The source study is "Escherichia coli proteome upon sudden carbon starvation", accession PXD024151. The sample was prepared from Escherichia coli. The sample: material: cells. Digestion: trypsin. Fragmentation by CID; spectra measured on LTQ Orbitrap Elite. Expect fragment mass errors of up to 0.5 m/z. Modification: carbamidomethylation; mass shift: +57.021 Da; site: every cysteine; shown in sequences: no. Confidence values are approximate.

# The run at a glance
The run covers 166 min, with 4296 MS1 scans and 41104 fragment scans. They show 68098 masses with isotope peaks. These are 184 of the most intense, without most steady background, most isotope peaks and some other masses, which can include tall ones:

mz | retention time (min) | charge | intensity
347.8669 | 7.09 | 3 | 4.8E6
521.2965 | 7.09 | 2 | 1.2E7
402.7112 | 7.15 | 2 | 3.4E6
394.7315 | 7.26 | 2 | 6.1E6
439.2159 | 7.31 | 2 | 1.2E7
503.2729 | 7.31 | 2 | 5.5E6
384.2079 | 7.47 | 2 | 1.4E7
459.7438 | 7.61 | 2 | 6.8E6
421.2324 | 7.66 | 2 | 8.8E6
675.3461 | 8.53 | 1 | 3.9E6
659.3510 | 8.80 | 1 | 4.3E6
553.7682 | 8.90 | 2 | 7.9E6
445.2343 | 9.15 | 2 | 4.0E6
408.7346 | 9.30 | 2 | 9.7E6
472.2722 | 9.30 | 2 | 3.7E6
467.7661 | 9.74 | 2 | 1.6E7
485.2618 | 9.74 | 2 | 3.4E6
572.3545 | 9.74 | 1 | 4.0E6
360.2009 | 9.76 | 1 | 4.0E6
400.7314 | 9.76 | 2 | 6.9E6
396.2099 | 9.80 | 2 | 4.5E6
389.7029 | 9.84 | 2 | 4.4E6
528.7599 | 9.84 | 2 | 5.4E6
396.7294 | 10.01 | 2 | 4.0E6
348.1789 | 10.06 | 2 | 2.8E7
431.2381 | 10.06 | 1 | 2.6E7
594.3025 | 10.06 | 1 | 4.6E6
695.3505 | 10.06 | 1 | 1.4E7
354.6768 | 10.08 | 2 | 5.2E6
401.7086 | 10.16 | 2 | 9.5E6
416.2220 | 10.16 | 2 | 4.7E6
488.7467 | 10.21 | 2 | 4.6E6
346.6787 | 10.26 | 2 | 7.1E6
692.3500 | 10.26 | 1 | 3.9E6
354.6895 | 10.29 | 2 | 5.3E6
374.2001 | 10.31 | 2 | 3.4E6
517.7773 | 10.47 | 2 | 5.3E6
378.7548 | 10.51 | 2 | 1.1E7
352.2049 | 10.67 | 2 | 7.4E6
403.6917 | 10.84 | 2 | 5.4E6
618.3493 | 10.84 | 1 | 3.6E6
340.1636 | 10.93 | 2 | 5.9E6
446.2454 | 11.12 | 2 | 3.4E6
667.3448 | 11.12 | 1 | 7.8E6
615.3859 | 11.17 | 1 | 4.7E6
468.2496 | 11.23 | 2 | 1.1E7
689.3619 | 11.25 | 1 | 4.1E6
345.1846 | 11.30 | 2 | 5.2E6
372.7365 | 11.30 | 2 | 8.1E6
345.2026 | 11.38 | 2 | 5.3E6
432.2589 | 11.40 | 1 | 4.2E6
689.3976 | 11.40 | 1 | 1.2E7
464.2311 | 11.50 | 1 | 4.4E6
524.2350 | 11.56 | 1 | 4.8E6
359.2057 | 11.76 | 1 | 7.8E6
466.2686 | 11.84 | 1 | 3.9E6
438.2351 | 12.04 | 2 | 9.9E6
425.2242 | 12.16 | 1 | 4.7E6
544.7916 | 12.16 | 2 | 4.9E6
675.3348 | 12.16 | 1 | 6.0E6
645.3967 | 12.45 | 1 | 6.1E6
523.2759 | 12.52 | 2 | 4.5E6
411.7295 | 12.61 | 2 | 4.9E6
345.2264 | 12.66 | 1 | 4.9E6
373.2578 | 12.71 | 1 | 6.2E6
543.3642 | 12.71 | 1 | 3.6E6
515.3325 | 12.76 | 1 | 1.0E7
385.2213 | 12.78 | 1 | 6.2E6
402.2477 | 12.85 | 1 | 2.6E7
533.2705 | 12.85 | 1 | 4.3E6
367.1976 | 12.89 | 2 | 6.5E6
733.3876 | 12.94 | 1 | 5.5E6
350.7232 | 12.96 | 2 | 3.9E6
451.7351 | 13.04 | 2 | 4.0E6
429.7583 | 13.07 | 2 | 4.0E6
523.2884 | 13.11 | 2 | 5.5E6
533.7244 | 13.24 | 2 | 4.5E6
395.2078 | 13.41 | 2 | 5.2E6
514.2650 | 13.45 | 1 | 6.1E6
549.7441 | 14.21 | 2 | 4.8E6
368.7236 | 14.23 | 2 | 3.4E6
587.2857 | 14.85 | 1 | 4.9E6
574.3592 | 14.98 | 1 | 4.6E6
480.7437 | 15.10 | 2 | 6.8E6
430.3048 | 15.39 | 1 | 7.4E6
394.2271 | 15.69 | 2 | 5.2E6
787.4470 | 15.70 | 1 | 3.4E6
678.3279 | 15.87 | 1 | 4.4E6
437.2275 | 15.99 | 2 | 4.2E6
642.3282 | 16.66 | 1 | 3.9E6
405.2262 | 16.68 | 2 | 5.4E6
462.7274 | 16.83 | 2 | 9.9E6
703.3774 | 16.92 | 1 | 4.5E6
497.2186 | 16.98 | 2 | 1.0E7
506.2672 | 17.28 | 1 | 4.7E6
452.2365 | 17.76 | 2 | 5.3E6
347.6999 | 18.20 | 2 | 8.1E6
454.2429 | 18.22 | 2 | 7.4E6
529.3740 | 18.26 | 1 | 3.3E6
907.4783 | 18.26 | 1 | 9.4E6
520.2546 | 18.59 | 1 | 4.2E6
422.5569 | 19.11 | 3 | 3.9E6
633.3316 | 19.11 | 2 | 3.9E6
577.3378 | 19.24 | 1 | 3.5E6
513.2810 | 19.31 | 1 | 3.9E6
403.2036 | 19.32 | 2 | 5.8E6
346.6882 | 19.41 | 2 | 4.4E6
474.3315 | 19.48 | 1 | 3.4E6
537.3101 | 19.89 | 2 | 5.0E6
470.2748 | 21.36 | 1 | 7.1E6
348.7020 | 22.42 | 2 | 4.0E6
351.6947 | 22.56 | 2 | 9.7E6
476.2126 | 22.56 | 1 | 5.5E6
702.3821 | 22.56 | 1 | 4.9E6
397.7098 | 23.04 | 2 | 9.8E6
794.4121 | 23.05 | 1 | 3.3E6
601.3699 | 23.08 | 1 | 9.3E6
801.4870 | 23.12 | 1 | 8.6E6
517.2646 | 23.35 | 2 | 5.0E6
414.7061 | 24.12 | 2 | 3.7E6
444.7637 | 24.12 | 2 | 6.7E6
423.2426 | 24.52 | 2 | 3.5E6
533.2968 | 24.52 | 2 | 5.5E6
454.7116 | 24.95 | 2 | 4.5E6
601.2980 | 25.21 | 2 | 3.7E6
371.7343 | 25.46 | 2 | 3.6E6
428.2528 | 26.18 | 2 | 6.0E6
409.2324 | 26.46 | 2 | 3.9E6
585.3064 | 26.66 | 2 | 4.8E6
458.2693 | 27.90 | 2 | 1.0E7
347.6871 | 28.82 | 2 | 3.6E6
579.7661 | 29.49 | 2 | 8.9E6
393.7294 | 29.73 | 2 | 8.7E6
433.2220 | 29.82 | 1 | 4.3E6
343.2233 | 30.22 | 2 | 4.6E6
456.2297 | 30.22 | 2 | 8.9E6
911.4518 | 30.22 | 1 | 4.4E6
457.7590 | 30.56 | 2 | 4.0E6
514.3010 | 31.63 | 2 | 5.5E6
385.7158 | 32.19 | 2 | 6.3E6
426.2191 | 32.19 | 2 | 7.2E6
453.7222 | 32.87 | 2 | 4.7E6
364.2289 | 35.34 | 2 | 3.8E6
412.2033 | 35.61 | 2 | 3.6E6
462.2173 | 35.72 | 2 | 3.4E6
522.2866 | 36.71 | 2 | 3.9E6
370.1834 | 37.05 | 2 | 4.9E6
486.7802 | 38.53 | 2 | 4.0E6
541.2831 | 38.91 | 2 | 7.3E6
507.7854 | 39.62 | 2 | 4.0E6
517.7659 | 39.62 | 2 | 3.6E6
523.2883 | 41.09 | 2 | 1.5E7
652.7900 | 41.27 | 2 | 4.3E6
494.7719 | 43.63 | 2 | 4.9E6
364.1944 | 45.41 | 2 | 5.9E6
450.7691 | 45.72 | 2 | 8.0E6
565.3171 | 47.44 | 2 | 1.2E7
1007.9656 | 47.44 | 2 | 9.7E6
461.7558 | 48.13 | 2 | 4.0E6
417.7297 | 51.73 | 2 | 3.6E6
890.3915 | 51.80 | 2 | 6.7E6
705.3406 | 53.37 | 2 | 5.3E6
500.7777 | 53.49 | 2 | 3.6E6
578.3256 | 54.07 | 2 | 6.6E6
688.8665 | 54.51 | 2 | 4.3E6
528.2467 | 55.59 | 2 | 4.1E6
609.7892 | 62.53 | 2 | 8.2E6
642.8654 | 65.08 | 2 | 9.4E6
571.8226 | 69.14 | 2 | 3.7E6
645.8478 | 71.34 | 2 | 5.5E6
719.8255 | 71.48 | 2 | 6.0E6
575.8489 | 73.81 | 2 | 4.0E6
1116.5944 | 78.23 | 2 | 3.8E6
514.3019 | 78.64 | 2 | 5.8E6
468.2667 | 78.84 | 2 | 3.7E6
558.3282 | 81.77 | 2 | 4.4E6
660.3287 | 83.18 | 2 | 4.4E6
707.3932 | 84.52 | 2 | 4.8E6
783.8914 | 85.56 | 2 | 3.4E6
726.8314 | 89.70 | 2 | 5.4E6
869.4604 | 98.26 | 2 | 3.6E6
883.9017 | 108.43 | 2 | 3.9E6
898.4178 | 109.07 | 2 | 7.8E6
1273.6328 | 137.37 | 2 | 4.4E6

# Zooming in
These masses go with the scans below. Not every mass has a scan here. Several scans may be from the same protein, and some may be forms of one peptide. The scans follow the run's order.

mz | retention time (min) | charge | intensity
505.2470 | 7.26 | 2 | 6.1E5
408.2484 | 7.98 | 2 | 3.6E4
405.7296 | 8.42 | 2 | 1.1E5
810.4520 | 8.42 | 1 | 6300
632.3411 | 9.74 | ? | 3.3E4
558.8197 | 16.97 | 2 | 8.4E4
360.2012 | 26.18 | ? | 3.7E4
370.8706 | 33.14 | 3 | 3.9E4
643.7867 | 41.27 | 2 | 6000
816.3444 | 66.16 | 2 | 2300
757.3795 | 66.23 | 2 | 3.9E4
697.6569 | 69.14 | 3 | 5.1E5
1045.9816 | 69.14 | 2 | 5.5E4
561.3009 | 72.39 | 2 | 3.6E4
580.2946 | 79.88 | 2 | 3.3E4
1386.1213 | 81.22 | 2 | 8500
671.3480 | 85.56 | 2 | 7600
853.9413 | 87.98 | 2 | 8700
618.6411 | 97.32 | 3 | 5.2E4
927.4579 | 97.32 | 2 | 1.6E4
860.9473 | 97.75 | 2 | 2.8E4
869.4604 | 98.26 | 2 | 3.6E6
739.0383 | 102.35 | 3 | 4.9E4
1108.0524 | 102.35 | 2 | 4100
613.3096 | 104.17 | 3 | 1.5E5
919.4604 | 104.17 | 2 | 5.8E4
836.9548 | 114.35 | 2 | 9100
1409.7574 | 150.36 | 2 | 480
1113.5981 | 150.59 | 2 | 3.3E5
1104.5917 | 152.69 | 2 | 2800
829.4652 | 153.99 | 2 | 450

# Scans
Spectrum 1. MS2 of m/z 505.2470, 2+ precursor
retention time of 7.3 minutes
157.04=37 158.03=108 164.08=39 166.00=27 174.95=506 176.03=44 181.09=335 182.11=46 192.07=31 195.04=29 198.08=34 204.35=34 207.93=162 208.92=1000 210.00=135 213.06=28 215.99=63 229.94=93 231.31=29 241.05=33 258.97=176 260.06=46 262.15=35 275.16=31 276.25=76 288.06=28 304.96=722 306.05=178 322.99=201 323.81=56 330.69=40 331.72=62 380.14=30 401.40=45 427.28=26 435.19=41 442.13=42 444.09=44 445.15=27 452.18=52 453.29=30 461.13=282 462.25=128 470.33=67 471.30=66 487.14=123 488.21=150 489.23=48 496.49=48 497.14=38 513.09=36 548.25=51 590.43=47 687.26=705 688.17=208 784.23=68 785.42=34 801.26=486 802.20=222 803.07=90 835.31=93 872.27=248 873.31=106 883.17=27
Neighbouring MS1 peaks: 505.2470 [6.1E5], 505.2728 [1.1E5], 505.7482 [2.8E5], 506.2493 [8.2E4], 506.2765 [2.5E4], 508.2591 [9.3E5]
Putative peptide: HANPQTADR, secure
Source protein: Exodeoxyribonuclease III (xthA, P09030)
Assigned peaks:
157.04	y1-H2O
158.03	y1-NH3
174.95	y1
181.09	a2
208.92	b2
304.96	b3-H2O
322.99	b3
444.09	y4-H2O
548.25	b5
687.26	y6
688.17	y6+i
784.23	y7-NH3
785.42	y7-NH3+i
801.26	y7
802.20	y7+i
835.31	b8
872.27	y8
873.31	y8+i

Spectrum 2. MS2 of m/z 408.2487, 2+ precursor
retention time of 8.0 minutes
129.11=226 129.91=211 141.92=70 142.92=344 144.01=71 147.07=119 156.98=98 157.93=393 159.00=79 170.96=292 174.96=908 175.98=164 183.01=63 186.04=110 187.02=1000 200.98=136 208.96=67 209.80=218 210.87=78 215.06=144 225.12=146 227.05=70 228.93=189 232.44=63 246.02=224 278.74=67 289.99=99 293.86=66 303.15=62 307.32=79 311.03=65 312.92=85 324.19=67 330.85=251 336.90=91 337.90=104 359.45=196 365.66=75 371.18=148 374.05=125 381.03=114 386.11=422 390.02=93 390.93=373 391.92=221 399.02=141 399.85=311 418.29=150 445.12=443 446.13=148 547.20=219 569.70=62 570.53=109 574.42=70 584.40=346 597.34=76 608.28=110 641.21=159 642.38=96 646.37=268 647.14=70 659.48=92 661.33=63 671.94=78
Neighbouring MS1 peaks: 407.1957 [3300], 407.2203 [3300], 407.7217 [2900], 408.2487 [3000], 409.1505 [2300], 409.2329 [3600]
Putative peptide: TLRAQAR, secure
Source protein: DNA-binding protein H-NS (hns, P0ACG0)
Assigned peaks:
156.98	y1-H2O
174.96	y1
187.02	a2
215.06	b2
246.02	y2
371.18	b3
374.05	y3
399.02	prec-H2O(2+)
445.12	y4
446.13	y4+i
641.21	b6

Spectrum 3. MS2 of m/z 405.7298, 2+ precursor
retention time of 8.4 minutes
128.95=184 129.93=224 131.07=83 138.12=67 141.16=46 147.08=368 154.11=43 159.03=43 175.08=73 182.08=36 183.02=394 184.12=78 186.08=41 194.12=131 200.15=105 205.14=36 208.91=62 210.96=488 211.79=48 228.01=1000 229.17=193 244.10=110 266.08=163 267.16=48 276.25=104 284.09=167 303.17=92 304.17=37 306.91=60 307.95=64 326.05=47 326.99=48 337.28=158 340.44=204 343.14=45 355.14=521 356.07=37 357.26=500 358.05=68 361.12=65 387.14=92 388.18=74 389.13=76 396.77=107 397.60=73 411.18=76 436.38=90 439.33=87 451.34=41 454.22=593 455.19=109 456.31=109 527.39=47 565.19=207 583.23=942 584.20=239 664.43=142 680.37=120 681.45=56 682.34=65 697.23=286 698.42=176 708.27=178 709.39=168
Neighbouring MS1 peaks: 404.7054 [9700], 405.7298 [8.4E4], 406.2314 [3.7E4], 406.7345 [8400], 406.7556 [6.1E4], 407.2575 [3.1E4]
Putative peptide: LNEVAHK, secure
Source protein: Phosphodiesterase YfcE (yfcE, P67097)
Assigned peaks:
128.95	y1-H2O
147.08	y1
200.15	a2
210.96	b2-NH3
228.01	b2
266.08	y2-H2O
284.09	y2
355.14	y3
356.07	y3+i
357.26	b3
396.77	prec-H2O(2+)
454.22	y4
455.19	y4+i
583.23	y5
584.20	y5+i
664.43	b6
697.23	y6

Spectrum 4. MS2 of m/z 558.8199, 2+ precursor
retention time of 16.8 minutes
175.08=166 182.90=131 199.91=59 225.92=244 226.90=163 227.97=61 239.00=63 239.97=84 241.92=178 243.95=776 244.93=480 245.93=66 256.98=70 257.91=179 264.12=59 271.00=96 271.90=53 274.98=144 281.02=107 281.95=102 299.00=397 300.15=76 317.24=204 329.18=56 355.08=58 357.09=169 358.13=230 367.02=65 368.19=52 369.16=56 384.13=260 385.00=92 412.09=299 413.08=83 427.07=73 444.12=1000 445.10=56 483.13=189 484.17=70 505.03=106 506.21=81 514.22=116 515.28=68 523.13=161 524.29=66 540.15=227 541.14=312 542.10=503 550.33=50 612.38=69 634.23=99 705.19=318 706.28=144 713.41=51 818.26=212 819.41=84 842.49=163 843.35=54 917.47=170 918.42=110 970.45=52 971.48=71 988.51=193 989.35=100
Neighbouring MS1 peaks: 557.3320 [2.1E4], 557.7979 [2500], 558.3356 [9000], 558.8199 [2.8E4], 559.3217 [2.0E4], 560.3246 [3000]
Putative peptide: KAVLAETEQK, secure
Source protein: Fatty acid oxidation complex subunit alpha (fadB, P21177)
Assigned peaks:
182.90	b2-NH3
199.91	b2
256.98	y2-H2O
257.91	y2-NH3
271.00	a3
274.98	y2
281.02	b3-H2O
299.00	b3
357.09	b7(2+)
384.13	a4
412.09	b4
413.08	b4+i
483.13	b5
484.17	b5+i
505.03	y4
634.23	y5
705.19	y6
706.28	y6+i
713.41	b7
818.26	y7
819.41	y7+i
917.47	y8
918.42	y8+i
988.51	y9
989.35	y9+i

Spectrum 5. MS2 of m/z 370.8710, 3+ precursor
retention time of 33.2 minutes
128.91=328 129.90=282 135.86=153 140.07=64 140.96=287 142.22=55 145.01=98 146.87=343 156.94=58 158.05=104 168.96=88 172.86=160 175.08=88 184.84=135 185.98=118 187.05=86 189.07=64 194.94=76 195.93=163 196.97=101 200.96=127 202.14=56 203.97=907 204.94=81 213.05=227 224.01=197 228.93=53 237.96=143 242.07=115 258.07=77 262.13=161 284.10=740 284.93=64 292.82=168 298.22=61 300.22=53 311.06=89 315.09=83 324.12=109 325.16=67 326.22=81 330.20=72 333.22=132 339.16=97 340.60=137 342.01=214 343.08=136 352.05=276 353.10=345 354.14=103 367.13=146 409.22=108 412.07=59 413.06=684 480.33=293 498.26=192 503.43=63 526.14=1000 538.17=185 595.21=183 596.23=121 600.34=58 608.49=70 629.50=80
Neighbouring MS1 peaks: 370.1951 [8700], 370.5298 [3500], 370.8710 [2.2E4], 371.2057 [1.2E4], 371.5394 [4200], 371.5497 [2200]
Putative peptide: unassigned

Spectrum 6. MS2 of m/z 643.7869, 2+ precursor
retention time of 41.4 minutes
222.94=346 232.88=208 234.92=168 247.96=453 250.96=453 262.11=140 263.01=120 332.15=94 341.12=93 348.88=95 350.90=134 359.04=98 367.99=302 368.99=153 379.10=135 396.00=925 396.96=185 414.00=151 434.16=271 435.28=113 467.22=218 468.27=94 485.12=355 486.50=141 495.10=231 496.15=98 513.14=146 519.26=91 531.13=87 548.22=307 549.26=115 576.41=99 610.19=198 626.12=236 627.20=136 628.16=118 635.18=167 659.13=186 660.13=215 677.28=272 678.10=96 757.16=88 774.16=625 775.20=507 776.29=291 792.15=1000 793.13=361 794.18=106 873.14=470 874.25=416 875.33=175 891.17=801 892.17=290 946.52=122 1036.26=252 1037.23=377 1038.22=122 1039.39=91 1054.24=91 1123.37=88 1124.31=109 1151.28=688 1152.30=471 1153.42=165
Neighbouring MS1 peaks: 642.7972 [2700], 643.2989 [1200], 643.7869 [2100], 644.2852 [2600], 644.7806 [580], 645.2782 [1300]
Putative peptide: YSYVD(-18.01)ENGETK, favoured or YSYVDE(-18.01)NGETK, outside chance
Source protein: DNA-binding protein H-NS (hns, P0ACG0)
Assigned peaks, taking the likeliest candidate:
222.94	a2
232.88	b2-H2O
247.96	y2
250.96	b2
359.04	y3-H2O
396.00	b3-H2O
396.96	b3-H2O+i
414.00	b3
434.16	y4
485.12	a4
495.10	b4-H2O
496.15	b4-H2O+i
513.14	b4
531.13	y5-NH3
548.22	y5
549.26	y5+i
610.19	b5
659.13	y6-H2O
660.13	y6-NH3
677.28	y6
678.10	y6+i
757.16	y7-NH3
774.16	y7
873.14	y8
1036.26	y9
1123.37	y10

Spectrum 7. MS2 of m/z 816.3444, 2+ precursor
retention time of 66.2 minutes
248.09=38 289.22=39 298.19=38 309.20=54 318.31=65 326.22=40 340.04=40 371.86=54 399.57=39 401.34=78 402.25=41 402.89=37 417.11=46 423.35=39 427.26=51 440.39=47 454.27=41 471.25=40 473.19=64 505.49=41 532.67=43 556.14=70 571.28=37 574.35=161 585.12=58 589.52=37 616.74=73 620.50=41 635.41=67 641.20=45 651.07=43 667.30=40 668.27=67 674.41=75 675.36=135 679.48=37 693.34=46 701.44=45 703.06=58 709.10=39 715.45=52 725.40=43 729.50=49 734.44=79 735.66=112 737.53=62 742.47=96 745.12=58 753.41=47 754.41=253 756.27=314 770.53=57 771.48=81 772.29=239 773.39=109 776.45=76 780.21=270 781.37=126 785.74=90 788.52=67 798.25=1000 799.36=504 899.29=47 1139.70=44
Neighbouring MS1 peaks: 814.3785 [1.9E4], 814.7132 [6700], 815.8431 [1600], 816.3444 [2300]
Putative peptide: no confident match

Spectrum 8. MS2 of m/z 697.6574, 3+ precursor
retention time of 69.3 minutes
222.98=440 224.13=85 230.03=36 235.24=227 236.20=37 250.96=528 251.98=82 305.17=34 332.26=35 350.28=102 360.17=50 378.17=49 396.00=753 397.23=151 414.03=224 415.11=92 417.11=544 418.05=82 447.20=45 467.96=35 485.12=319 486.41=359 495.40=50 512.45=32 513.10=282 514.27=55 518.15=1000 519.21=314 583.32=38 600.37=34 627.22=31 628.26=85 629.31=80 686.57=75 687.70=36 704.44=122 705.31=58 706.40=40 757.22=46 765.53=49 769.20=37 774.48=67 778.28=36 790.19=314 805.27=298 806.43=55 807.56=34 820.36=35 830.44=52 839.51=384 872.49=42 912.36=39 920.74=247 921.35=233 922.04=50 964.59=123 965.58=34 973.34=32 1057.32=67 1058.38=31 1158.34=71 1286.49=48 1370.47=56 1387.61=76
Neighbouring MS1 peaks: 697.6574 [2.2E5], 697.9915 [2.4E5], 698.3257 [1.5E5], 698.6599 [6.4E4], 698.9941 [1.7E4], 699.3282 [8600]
Putative peptide: YSYVDENGETKTWTGQGR, secure
Source protein: DNA-binding protein H-NS (hns, P0ACG0)
Assigned peaks:
222.98	a2
250.96	b2
360.17	y3
396.00	b3-H2O
414.03	b3
417.11	y4
418.05	y4+i
485.12	a4
513.10	b4
514.27	b4+i
518.15	y5
519.21	y5+i
628.26	b5
757.22	b6
778.28	b13-H2O(2+)
790.19	y14(2+)
805.27	y7
806.43	y7+i
839.51	y15(2+)
920.74	y16(2+)
964.59	y17(2+)
1057.32	b9
1058.38	b9+i
1158.34	b10
1286.49	b11
1370.47	b12-NH3
1387.61	b12

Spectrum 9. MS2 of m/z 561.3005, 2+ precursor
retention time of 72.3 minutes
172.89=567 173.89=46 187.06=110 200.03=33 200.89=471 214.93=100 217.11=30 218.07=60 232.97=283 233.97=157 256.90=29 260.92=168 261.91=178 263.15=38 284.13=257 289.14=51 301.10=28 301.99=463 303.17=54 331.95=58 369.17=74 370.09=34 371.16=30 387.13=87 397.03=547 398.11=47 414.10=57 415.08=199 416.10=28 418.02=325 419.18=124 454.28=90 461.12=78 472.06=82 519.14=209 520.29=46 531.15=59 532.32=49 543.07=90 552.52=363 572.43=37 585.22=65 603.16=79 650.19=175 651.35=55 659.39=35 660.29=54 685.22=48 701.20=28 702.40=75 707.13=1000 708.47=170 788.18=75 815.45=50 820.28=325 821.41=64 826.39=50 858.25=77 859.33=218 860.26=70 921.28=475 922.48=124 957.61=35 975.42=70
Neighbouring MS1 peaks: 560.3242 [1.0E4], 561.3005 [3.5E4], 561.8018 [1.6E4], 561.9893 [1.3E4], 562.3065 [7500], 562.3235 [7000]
Putative peptide: SLTLGMTEAAK, secure
Source protein: Fatty acid oxidation complex subunit alpha (fadB, P21177)
Assigned peaks:
172.89	a2
200.03	y2-H2O
200.89	b2
218.07	y2
284.13	b3-H2O
289.14	y3
301.99	b3
387.13	a4
397.03	b4-H2O
415.08	b4
416.10	b4+i
418.02	y4
419.18	y4+i
461.12	y9(2+)
472.06	b5
519.14	y5
520.29	y5+i
552.52	prec-H2O(2+)
585.22	b6-H2O
603.16	b6
650.19	y6
651.35	y6+i
707.13	y7
820.28	y8
821.41	y8+i
921.28	y9
975.42	b10

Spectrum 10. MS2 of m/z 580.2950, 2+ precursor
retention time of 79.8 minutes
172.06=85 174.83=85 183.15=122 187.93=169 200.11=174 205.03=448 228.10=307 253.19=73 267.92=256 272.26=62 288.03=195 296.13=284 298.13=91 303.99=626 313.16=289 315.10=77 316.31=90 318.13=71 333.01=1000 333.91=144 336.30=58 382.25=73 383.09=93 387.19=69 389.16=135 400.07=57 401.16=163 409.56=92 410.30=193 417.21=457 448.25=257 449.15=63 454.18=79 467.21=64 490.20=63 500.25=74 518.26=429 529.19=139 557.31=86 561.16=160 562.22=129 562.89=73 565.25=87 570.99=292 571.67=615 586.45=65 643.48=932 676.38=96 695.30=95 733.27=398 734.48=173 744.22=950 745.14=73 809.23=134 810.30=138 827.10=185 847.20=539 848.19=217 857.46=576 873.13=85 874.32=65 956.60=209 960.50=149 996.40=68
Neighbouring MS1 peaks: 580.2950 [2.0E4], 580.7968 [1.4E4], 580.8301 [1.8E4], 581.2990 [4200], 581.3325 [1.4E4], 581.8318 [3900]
Putative peptide: QAINGDLDWK, secure
Source protein: Fatty acid oxidation complex subunit alpha (fadB, P21177)
Assigned peaks:
172.06	a2
183.15	b2-NH3
200.11	b2
296.13	b3-NH3
313.16	b3
315.10	y2-H2O
333.01	y2
410.30	b4-NH3
448.25	y3
449.15	y3+i
467.21	b5-NH3
561.16	y4
571.67	prec-H2O(2+)
676.38	y5
695.30	b7-NH3
733.27	y6
809.23	b8-H2O
810.30	b8-NH3
847.20	y7
848.19	y7+i
960.50	y8
996.40	b9-NH3

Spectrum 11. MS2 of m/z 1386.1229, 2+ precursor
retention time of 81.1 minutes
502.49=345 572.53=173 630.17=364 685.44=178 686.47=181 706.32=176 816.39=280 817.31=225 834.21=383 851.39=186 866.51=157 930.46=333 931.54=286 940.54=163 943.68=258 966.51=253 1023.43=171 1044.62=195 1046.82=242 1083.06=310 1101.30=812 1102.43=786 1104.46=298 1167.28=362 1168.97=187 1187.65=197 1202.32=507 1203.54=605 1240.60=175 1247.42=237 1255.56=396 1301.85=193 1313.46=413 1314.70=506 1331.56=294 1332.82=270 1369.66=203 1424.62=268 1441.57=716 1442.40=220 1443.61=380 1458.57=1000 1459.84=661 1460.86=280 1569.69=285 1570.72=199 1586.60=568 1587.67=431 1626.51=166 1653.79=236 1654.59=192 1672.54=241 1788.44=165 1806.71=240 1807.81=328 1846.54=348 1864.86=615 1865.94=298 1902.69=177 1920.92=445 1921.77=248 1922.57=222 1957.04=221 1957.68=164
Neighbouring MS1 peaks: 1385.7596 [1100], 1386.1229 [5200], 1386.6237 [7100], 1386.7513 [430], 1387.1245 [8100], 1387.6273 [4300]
Putative peptide: MMQGGAQFGGGYQQQTGGGNWQQAQR, secure
Source protein: Co-chaperone protein DjlA (djlA, P31680)
Assigned peaks:
630.17	y5
816.39	y6
834.21	b8-NH3
851.39	b8
866.51	y15-H2O(2+)
930.46	y7
1044.62	y9
1101.30	y10
1167.28	b12-H2O
1202.32	y11
1255.56	y24(2+)
1313.46	b13
1424.62	b14-NH3
1441.57	b14
1442.40	b14+i
1458.57	y13
1569.69	b15 or y14-NH3
1586.60	y14
1587.67	y14+i
1806.71	y16
1807.81	y16+i
1902.69	y18-H2O
1920.92	y18
1921.77	y18+i

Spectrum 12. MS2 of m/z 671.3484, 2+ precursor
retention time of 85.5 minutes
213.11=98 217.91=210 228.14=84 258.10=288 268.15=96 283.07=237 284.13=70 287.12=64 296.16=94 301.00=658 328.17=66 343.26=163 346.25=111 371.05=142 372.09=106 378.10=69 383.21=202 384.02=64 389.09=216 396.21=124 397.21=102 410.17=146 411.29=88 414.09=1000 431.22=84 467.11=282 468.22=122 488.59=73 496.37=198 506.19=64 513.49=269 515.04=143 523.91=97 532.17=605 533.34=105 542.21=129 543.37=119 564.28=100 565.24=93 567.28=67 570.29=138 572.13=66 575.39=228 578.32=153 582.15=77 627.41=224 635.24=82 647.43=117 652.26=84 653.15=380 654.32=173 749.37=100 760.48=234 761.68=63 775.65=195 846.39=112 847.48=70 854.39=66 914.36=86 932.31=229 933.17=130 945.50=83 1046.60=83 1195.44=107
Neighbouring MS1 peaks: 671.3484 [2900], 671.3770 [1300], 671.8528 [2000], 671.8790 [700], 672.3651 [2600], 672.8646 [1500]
Putative peptide: (-17.03)-QAINGDLDWKAK, secure
Source protein: Fatty acid oxidation complex subunit alpha (fadB, P21177)
Assigned peaks:
217.91	y2
268.15	a3
296.16	b3
328.17	y3-H2O
346.25	y3
410.17	b4
467.11	b5
468.22	b5+i
523.91	y9(2+)
532.17	y4
533.34	y4+i
582.15	b6
647.43	y5
760.48	y6
761.68	y6+i
914.36	y8-H2O
932.31	y8
933.17	y8+i
1046.60	y9
1195.44	b11

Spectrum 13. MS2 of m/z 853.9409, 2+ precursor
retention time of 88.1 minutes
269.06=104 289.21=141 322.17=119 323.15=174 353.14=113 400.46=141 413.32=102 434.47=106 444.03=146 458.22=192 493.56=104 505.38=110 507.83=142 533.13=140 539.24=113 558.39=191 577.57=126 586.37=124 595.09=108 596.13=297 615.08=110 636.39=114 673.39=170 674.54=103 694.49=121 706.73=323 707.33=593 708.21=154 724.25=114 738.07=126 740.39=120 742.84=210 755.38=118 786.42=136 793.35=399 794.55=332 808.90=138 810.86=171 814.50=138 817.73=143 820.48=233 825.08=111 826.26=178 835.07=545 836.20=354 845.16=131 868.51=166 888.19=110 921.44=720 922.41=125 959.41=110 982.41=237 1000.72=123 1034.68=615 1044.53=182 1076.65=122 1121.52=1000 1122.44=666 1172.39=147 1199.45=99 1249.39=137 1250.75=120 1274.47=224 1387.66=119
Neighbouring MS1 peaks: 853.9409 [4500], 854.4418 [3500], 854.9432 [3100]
Against scan 9, this peptide measures about 585.28 Da heavier. Shared peaks include scan 9's y3, y7, y8 and y9. Moved by the same mass: scan 9's b2 to 786.42 (b7 here).
Putative peptide: DINDKSLTLGMTEAAK, secure
Source protein: Fatty acid oxidation complex subunit alpha (fadB, P21177)
Assigned peaks:
289.21	y3
458.22	b4
558.39	a5
586.37	b5
673.39	b6
707.33	y7
708.21	y7+i
786.42	b7
820.48	y8
845.16	prec-H2O(2+)
921.44	y9
922.41	y9+i
1034.68	y10
1121.52	y11
1122.44	y11+i

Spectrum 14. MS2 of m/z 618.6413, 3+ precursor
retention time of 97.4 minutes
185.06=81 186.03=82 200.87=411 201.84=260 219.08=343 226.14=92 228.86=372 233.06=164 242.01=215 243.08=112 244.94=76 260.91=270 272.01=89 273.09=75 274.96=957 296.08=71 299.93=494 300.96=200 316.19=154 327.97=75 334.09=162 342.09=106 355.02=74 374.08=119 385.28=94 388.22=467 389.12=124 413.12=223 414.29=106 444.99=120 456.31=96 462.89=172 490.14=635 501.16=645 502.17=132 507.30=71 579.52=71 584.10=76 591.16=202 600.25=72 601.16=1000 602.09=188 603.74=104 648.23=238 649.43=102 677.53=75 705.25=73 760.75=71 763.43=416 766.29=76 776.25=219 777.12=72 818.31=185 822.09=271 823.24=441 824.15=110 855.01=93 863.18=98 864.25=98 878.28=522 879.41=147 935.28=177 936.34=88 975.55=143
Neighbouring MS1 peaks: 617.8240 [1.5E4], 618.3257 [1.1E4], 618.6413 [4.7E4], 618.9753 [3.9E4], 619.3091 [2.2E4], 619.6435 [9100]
Putative peptide: AM(+15.99)DEQGKSLDDFLIKQ, secure
Source protein: DNA-binding protein H-NS (hns, P0ACG0)
Assigned peaks:
219.08	b2
274.96	y2
296.08	b5(2+)
334.09	b3
388.22	y3
389.12	y3+i
444.99	b4-H2O
462.89	b4
501.16	y4
502.17	y4+i
591.16	b5
603.74	b11(2+) or y10(2+)
648.23	b6 or y5
677.53	b12(2+)
760.75	y13(2+)
763.43	y6
776.25	b7
777.12	b7+i
818.31	y14(2+)
863.18	b8
878.28	y7
879.41	y7+i

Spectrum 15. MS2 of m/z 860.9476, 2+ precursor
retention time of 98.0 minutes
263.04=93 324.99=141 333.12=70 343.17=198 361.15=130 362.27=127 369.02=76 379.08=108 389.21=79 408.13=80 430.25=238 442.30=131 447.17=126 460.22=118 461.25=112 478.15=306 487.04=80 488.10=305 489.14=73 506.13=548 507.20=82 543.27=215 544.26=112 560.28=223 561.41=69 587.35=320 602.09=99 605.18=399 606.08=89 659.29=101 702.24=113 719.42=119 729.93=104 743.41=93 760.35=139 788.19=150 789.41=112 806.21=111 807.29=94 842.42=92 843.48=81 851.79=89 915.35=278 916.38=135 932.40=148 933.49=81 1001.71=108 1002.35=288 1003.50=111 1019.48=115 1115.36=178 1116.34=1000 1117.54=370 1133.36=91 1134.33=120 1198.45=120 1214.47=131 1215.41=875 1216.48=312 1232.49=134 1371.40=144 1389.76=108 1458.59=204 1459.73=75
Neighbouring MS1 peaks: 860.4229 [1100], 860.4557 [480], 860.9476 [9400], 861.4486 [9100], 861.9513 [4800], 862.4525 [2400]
Putative peptide: VYSGVVN(-17.03)SGDTVLNSVK, uncertain or VYSGVVNSGDTVLN(-17.03)SVK, outside chance
Source protein: Elongation factor G (fusA, P0A6N0), if the peptide is right
Assigned peaks, taking the likeliest candidate:
263.04	b2
333.12	y3
379.08	a4
389.21	b4-H2O
447.17	y4
478.15	a5
488.10	b5-H2O
506.13	b5
507.20	b5+i
543.27	y5-NH3
560.28	y5
561.41	y5+i
605.18	b6
606.08	b6+i
659.29	y6
702.24	b7
729.93	y15(2+)
760.35	y7
851.79	prec-H2O(2+)
915.35	y9-NH3
916.38	y9-NH3+i
932.40	y9
933.49	y9+i
1002.35	y10-NH3
1003.50	y10-NH3+i
1019.48	y10
1116.34	y11
1198.45	y12-NH3
1215.41	y12
1216.48	y12+i
1458.59	y15
1459.73	y15+i

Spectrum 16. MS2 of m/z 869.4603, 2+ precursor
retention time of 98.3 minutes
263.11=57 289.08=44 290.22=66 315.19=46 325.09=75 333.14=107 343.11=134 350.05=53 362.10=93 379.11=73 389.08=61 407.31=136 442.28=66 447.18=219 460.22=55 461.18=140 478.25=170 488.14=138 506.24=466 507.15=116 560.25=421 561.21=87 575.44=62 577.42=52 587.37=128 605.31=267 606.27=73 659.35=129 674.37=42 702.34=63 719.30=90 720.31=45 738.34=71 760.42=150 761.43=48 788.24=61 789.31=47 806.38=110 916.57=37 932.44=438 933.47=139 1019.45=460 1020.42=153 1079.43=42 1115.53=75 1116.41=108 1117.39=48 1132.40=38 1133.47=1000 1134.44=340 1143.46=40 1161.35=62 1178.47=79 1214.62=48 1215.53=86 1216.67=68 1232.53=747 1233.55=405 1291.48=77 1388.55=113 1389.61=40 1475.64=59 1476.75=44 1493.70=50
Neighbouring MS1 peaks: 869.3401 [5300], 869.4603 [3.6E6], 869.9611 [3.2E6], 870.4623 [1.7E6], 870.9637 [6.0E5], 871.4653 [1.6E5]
Putative peptide: VYSGVVNSGDTVLNSVK, secure
Source protein: Elongation factor G (fusA, P0A6N0)
Assigned peaks:
263.11	b2
315.19	y3-H2O
333.14	y3
350.05	b3
379.11	a4
389.08	b4-H2O
407.31	b4
447.18	y4
478.25	a5
488.14	b5-H2O
506.24	b5
507.15	b5+i
560.25	y5
561.21	y5+i
577.42	a6
587.37	b6-H2O
605.31	b6
606.27	b6+i
659.35	y6
702.34	b7-NH3
719.30	b7
720.31	b7+i
738.34	y15(2+)
760.42	y7
761.43	y7+i
788.24	b8-H2O
806.38	b8
932.44	y9
933.47	y9+i
1019.45	y10
1020.42	y10+i
1079.43	b11
1115.53	y11-H2O
1116.41	y11-NH3
1117.39	y11-NH3+i
1133.47	y11
1134.44	y11+i
1178.47	b12
1214.62	y12-H2O
1215.53	y12-NH3
1216.67	y12-NH3+i
1232.53	y12
1233.55	y12+i
1291.48	b13
1388.55	y14 or b14-NH3

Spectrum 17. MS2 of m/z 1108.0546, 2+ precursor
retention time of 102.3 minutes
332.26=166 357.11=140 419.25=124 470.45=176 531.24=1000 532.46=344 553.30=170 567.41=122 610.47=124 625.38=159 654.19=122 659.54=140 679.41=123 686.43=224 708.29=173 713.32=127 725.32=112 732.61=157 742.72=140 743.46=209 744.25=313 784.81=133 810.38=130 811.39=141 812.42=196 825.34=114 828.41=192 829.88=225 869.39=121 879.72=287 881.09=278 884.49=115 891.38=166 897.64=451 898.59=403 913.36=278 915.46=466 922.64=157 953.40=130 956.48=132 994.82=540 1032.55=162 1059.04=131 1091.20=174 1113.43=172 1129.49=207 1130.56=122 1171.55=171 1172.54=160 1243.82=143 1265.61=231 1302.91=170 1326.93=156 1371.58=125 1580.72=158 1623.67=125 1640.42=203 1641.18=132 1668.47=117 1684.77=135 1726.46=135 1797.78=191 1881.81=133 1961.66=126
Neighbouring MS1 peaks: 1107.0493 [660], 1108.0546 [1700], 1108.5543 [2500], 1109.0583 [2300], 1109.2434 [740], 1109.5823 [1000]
Putative peptide: VEVETPEENTGDVIGDLSRR, probable
Source protein: Elongation factor G (fusA, P0A6N0)
Assigned peaks:
531.24	y4
829.88	y15(2+)
913.36	b8
915.46	y8
1171.55	y11-NH3
1172.54	y11-NH3+i
1371.58	a13
1684.77	b16
1797.78	b17

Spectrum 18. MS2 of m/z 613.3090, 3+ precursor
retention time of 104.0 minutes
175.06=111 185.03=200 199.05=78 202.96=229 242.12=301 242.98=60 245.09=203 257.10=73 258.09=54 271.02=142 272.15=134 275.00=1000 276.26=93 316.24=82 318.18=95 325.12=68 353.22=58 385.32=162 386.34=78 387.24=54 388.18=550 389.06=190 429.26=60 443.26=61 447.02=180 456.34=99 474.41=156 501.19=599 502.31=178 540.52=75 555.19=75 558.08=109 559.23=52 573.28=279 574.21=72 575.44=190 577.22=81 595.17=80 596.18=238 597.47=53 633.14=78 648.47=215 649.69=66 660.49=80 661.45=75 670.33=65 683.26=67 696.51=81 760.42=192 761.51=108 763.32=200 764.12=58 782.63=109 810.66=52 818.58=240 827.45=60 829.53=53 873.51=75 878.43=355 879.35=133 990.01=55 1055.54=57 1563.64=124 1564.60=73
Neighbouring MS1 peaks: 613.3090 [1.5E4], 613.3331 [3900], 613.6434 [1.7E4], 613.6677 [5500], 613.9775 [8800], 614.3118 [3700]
Relative to scan 14, this peptide measures about 16.00 Da lighter. The peaks in common include scan 14's y2, y3, y4, y6, y7 and y14(2+). Shifted by that mass: that scan's b2 to 202.96, b3 to 318.18, b4 to 447.02, b7 to 760.42.
Putative peptide: AMDEQGKSLDDFLIKQ, secure
Source protein: DNA-binding protein H-NS (hns, P0ACG0)
Assigned peaks:
175.06	a2
185.03	b2-H2O
202.96	b2
257.10	y2-H2O
275.00	y2
318.18	b3
388.18	y3
389.06	y3+i
447.02	b4
501.19	y4
502.31	y4+i
558.08	b5-NH3
559.23	b5-NH3+i
596.18	b11(2+)
648.47	y5
696.51	y12(2+)
760.42	b7
761.51	b7+i
763.32	y6
782.63	b14(2+)
818.58	y14(2+)
878.43	y7
879.35	y7+i
1563.64	b14
1564.60	b14+i

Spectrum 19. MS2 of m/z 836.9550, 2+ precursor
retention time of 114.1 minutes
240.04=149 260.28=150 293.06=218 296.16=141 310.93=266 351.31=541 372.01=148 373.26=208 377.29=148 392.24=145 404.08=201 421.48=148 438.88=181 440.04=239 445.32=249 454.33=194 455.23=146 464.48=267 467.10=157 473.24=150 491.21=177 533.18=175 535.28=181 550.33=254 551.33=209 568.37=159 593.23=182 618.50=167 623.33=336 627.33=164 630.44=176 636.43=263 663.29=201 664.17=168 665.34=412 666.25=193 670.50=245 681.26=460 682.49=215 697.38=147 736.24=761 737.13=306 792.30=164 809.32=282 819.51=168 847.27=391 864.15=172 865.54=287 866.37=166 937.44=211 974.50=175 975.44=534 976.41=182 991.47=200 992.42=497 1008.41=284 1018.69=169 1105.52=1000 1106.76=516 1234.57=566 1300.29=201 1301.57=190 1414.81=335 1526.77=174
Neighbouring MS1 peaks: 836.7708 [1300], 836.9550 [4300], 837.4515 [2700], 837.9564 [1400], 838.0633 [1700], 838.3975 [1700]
Putative peptide: (-17.03)-QKAQEIQQAYELIK, secure
Source protein: Co-chaperone protein DjlA (djlA, P31680)
Assigned peaks:
240.04	b2
293.06	b3-H2O
373.26	y3
663.29	b6-H2O
665.34	y5
666.25	y5+i
681.26	b6
736.24	y6
737.13	y6+i
792.30	b7-NH3
809.32	b7
937.44	b8
975.44	y8-NH3
976.41	y8-NH3+i
991.47	b9-NH3
992.42	y8
1008.41	b9
1105.52	y9
1234.57	y10
1526.77	b13

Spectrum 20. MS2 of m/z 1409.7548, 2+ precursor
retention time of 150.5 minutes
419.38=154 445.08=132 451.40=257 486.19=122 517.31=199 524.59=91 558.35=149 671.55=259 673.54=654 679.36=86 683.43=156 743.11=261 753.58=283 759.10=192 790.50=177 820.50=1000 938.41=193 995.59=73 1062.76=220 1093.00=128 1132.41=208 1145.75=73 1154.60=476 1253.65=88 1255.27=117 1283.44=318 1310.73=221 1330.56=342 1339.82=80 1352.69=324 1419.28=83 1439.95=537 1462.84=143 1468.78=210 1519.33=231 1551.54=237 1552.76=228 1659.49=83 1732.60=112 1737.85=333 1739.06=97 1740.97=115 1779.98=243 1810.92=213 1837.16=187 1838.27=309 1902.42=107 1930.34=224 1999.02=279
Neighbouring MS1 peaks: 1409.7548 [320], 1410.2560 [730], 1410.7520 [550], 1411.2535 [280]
Putative peptide: IIMAEIPSLLGNVTVINGYFPQGESR, probable
Source protein: Exodeoxyribonuclease III (xthA, P09030)
Assigned peaks:
558.35	b5
671.55	b6
673.54	y6
820.50	y7
1154.60	y10
1737.85	y16
1999.02	b19

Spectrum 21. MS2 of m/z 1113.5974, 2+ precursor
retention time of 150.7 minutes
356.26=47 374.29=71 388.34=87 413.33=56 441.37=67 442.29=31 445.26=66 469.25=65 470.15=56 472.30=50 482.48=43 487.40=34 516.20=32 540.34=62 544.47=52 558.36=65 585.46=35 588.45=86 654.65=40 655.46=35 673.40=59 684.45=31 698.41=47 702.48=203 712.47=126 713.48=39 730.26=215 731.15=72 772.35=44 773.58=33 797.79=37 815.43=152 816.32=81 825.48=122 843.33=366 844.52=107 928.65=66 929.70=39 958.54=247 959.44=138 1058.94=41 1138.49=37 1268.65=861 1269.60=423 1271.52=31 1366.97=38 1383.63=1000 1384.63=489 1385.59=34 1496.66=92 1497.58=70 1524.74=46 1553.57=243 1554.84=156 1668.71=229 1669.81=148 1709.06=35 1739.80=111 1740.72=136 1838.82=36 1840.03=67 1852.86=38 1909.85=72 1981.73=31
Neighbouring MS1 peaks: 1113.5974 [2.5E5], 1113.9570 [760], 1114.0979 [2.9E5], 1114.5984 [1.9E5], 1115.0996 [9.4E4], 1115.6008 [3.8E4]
Putative peptide: EMLIADGIDPNELLNSLAAVK, secure
Source protein: DNA-binding protein H-NS (hns, P0ACG0)
Assigned peaks:
356.26	b3-H2O
374.29	b3
388.34	y4
469.25	b4-H2O
487.40	b4
540.34	b5-H2O
558.36	b5
588.45	y6
673.40	b6
684.45	y7-H2O
702.48	y7
712.47	b7-H2O
713.48	b7-H2O+i
730.26	b7
731.15	b7+i
815.43	y8
816.32	y8+i
825.48	b8-H2O
843.33	b8
844.52	b8+i
928.65	y9
929.70	y9+i
958.54	b9
959.44	b9+i
1268.65	y12
1269.60	y12+i
1383.63	y13
1384.63	y13+i
1496.66	y14
1497.58	y14+i
1524.74	b14
1553.57	y15
1668.71	y16
1669.81	y16+i
1739.80	y17
1740.72	y17+i
1838.82	b17
1852.86	y18
1909.85	b18

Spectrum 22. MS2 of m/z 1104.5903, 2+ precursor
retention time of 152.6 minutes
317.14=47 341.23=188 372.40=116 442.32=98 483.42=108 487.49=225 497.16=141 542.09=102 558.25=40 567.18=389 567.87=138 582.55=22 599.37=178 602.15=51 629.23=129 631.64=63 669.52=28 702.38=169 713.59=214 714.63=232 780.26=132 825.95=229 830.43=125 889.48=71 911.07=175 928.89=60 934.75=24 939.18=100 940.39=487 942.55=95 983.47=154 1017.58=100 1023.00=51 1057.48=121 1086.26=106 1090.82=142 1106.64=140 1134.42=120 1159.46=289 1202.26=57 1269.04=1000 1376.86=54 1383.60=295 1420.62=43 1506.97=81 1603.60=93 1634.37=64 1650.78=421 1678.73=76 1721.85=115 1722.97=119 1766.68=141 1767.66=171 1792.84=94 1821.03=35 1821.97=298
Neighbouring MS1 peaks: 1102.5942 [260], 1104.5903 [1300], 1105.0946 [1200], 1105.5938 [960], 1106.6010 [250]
Putative peptide: EMLIAD(-18.01)GIDPNELLNSLAAVK, outside chance
Source protein: DNA-binding protein H-NS (hns, P0ACG0), if the peptide is right
Assigned peaks:
317.14	y3
483.42	y5-H2O
558.25	b5
702.38	y7
825.95	y16(2+)
940.39	b9
1057.48	y10
1134.42	b11-NH3
1269.04	y12
1383.60	y13
1603.60	b15-NH3
1650.78	y16
1721.85	y17
1722.97	y17+i
1792.84	a17
1821.03	b17

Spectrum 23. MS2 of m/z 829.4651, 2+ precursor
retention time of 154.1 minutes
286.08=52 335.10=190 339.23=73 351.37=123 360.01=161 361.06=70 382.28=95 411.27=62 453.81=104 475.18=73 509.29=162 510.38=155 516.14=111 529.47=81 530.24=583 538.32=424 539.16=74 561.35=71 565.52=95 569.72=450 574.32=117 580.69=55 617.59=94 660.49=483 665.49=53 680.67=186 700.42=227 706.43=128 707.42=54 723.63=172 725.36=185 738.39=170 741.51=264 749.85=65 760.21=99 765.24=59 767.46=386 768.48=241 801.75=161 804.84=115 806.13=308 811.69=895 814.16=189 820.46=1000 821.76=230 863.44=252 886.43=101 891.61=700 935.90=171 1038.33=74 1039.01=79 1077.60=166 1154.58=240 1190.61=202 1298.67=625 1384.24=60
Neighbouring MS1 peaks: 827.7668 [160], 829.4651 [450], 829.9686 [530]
Putative peptide: VLFPYFAGFSQLLR, probable
Source protein: Fatty acid oxidation complex subunit alpha (fadB, P21177)
Assigned peaks:
360.01	b3
529.47	y4
723.63	y12(2+)
767.46	b6
768.48	b6+i
891.61	y8
1298.67	y11

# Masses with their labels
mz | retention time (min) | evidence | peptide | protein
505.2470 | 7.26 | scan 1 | HANPQTADR | xthA
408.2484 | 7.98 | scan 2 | TLRAQAR | hns
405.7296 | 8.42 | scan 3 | LNEVAHK | yfcE
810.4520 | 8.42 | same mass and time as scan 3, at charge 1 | LNEVAHK | yfcE
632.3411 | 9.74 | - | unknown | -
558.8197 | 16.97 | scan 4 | KAVLAETEQK | fadB
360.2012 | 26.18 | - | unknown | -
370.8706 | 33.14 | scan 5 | unknown | -
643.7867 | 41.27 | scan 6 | YSYVD(-18.01)ENGETK (site uncertain) | hns
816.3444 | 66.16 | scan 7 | unknown | -
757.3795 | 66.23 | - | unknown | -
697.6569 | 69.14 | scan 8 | YSYVDENGETKTWTGQGR | hns
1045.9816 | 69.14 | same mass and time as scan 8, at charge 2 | YSYVDENGETKTWTGQGR | hns
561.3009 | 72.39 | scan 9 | SLTLGMTEAAK | fadB
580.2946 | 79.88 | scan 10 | QAINGDLDWK | fadB
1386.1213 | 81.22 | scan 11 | MMQGGAQFGGGYQQQTGGGNWQQAQR | djlA
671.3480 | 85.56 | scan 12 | (-17.03)-QAINGDLDWKAK | fadB
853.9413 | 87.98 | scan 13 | DINDKSLTLGMTEAAK | fadB
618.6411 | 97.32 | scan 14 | AM(+15.99)DEQGKSLDDFLIKQ | hns
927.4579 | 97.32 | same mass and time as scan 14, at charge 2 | AM(+15.99)DEQGKSLDDFLIKQ | hns
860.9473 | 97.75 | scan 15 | VYSGVVN(-17.03)SGDTVLNSVK (uncertain) | fusA, if the peptide is right
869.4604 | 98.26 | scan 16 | VYSGVVNSGDTVLNSVK | fusA
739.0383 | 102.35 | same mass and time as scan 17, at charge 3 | VEVETPEENTGDVIGDLSRR | fusA
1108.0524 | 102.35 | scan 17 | VEVETPEENTGDVIGDLSRR | fusA
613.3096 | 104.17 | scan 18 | AMDEQGKSLDDFLIKQ | hns
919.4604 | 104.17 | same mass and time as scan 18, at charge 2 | AMDEQGKSLDDFLIKQ | hns
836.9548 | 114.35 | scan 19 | (-17.03)-QKAQEIQQAYELIK | djlA
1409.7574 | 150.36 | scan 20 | IIMAEIPSLLGNVTVINGYFPQGESR | xthA
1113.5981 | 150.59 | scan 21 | EMLIADGIDPNELLNSLAAVK | hns
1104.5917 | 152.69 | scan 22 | EMLIAD(-18.01)GIDPNELLNSLAAVK (only a guess) | hns, if the peptide is right
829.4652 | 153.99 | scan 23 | VLFPYFAGFSQLLR | fadB

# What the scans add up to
- Scans 1 and 20: 2 peptides of Exodeoxyribonuclease III (xthA, P09030). These scans cover residues 91-116 and 201-209 of its 268 residues.
- Scans 2, 6, 8, 14, 18 and 21: 5 peptides of DNA-binding protein H-NS (hns, P0ACG0). These scans cover residues 13-19, 63-83, 97-114 and 122-137 of its 137 residues. Scan 22 may belong here too.
- Scans 4, 9, 10, 12, 13 and 23: 6 peptides of Fatty acid oxidation complex subunit alpha (fadB, P21177). These scans cover residues 203-214, 343-358, 408-417 and 502-515 of its 729 residues.
- Scans 11 and 19: 2 peptides of Co-chaperone protein DjlA (djlA, P31680). These scans cover residues 174-199 and 252-265 of its 271 residues.
- Scans 16 and 17: 2 peptides of Elongation factor G (fusA, P0A6N0). These scans cover residues 338-354 and 619-638 of its 704 residues. Scan 15 may belong here too.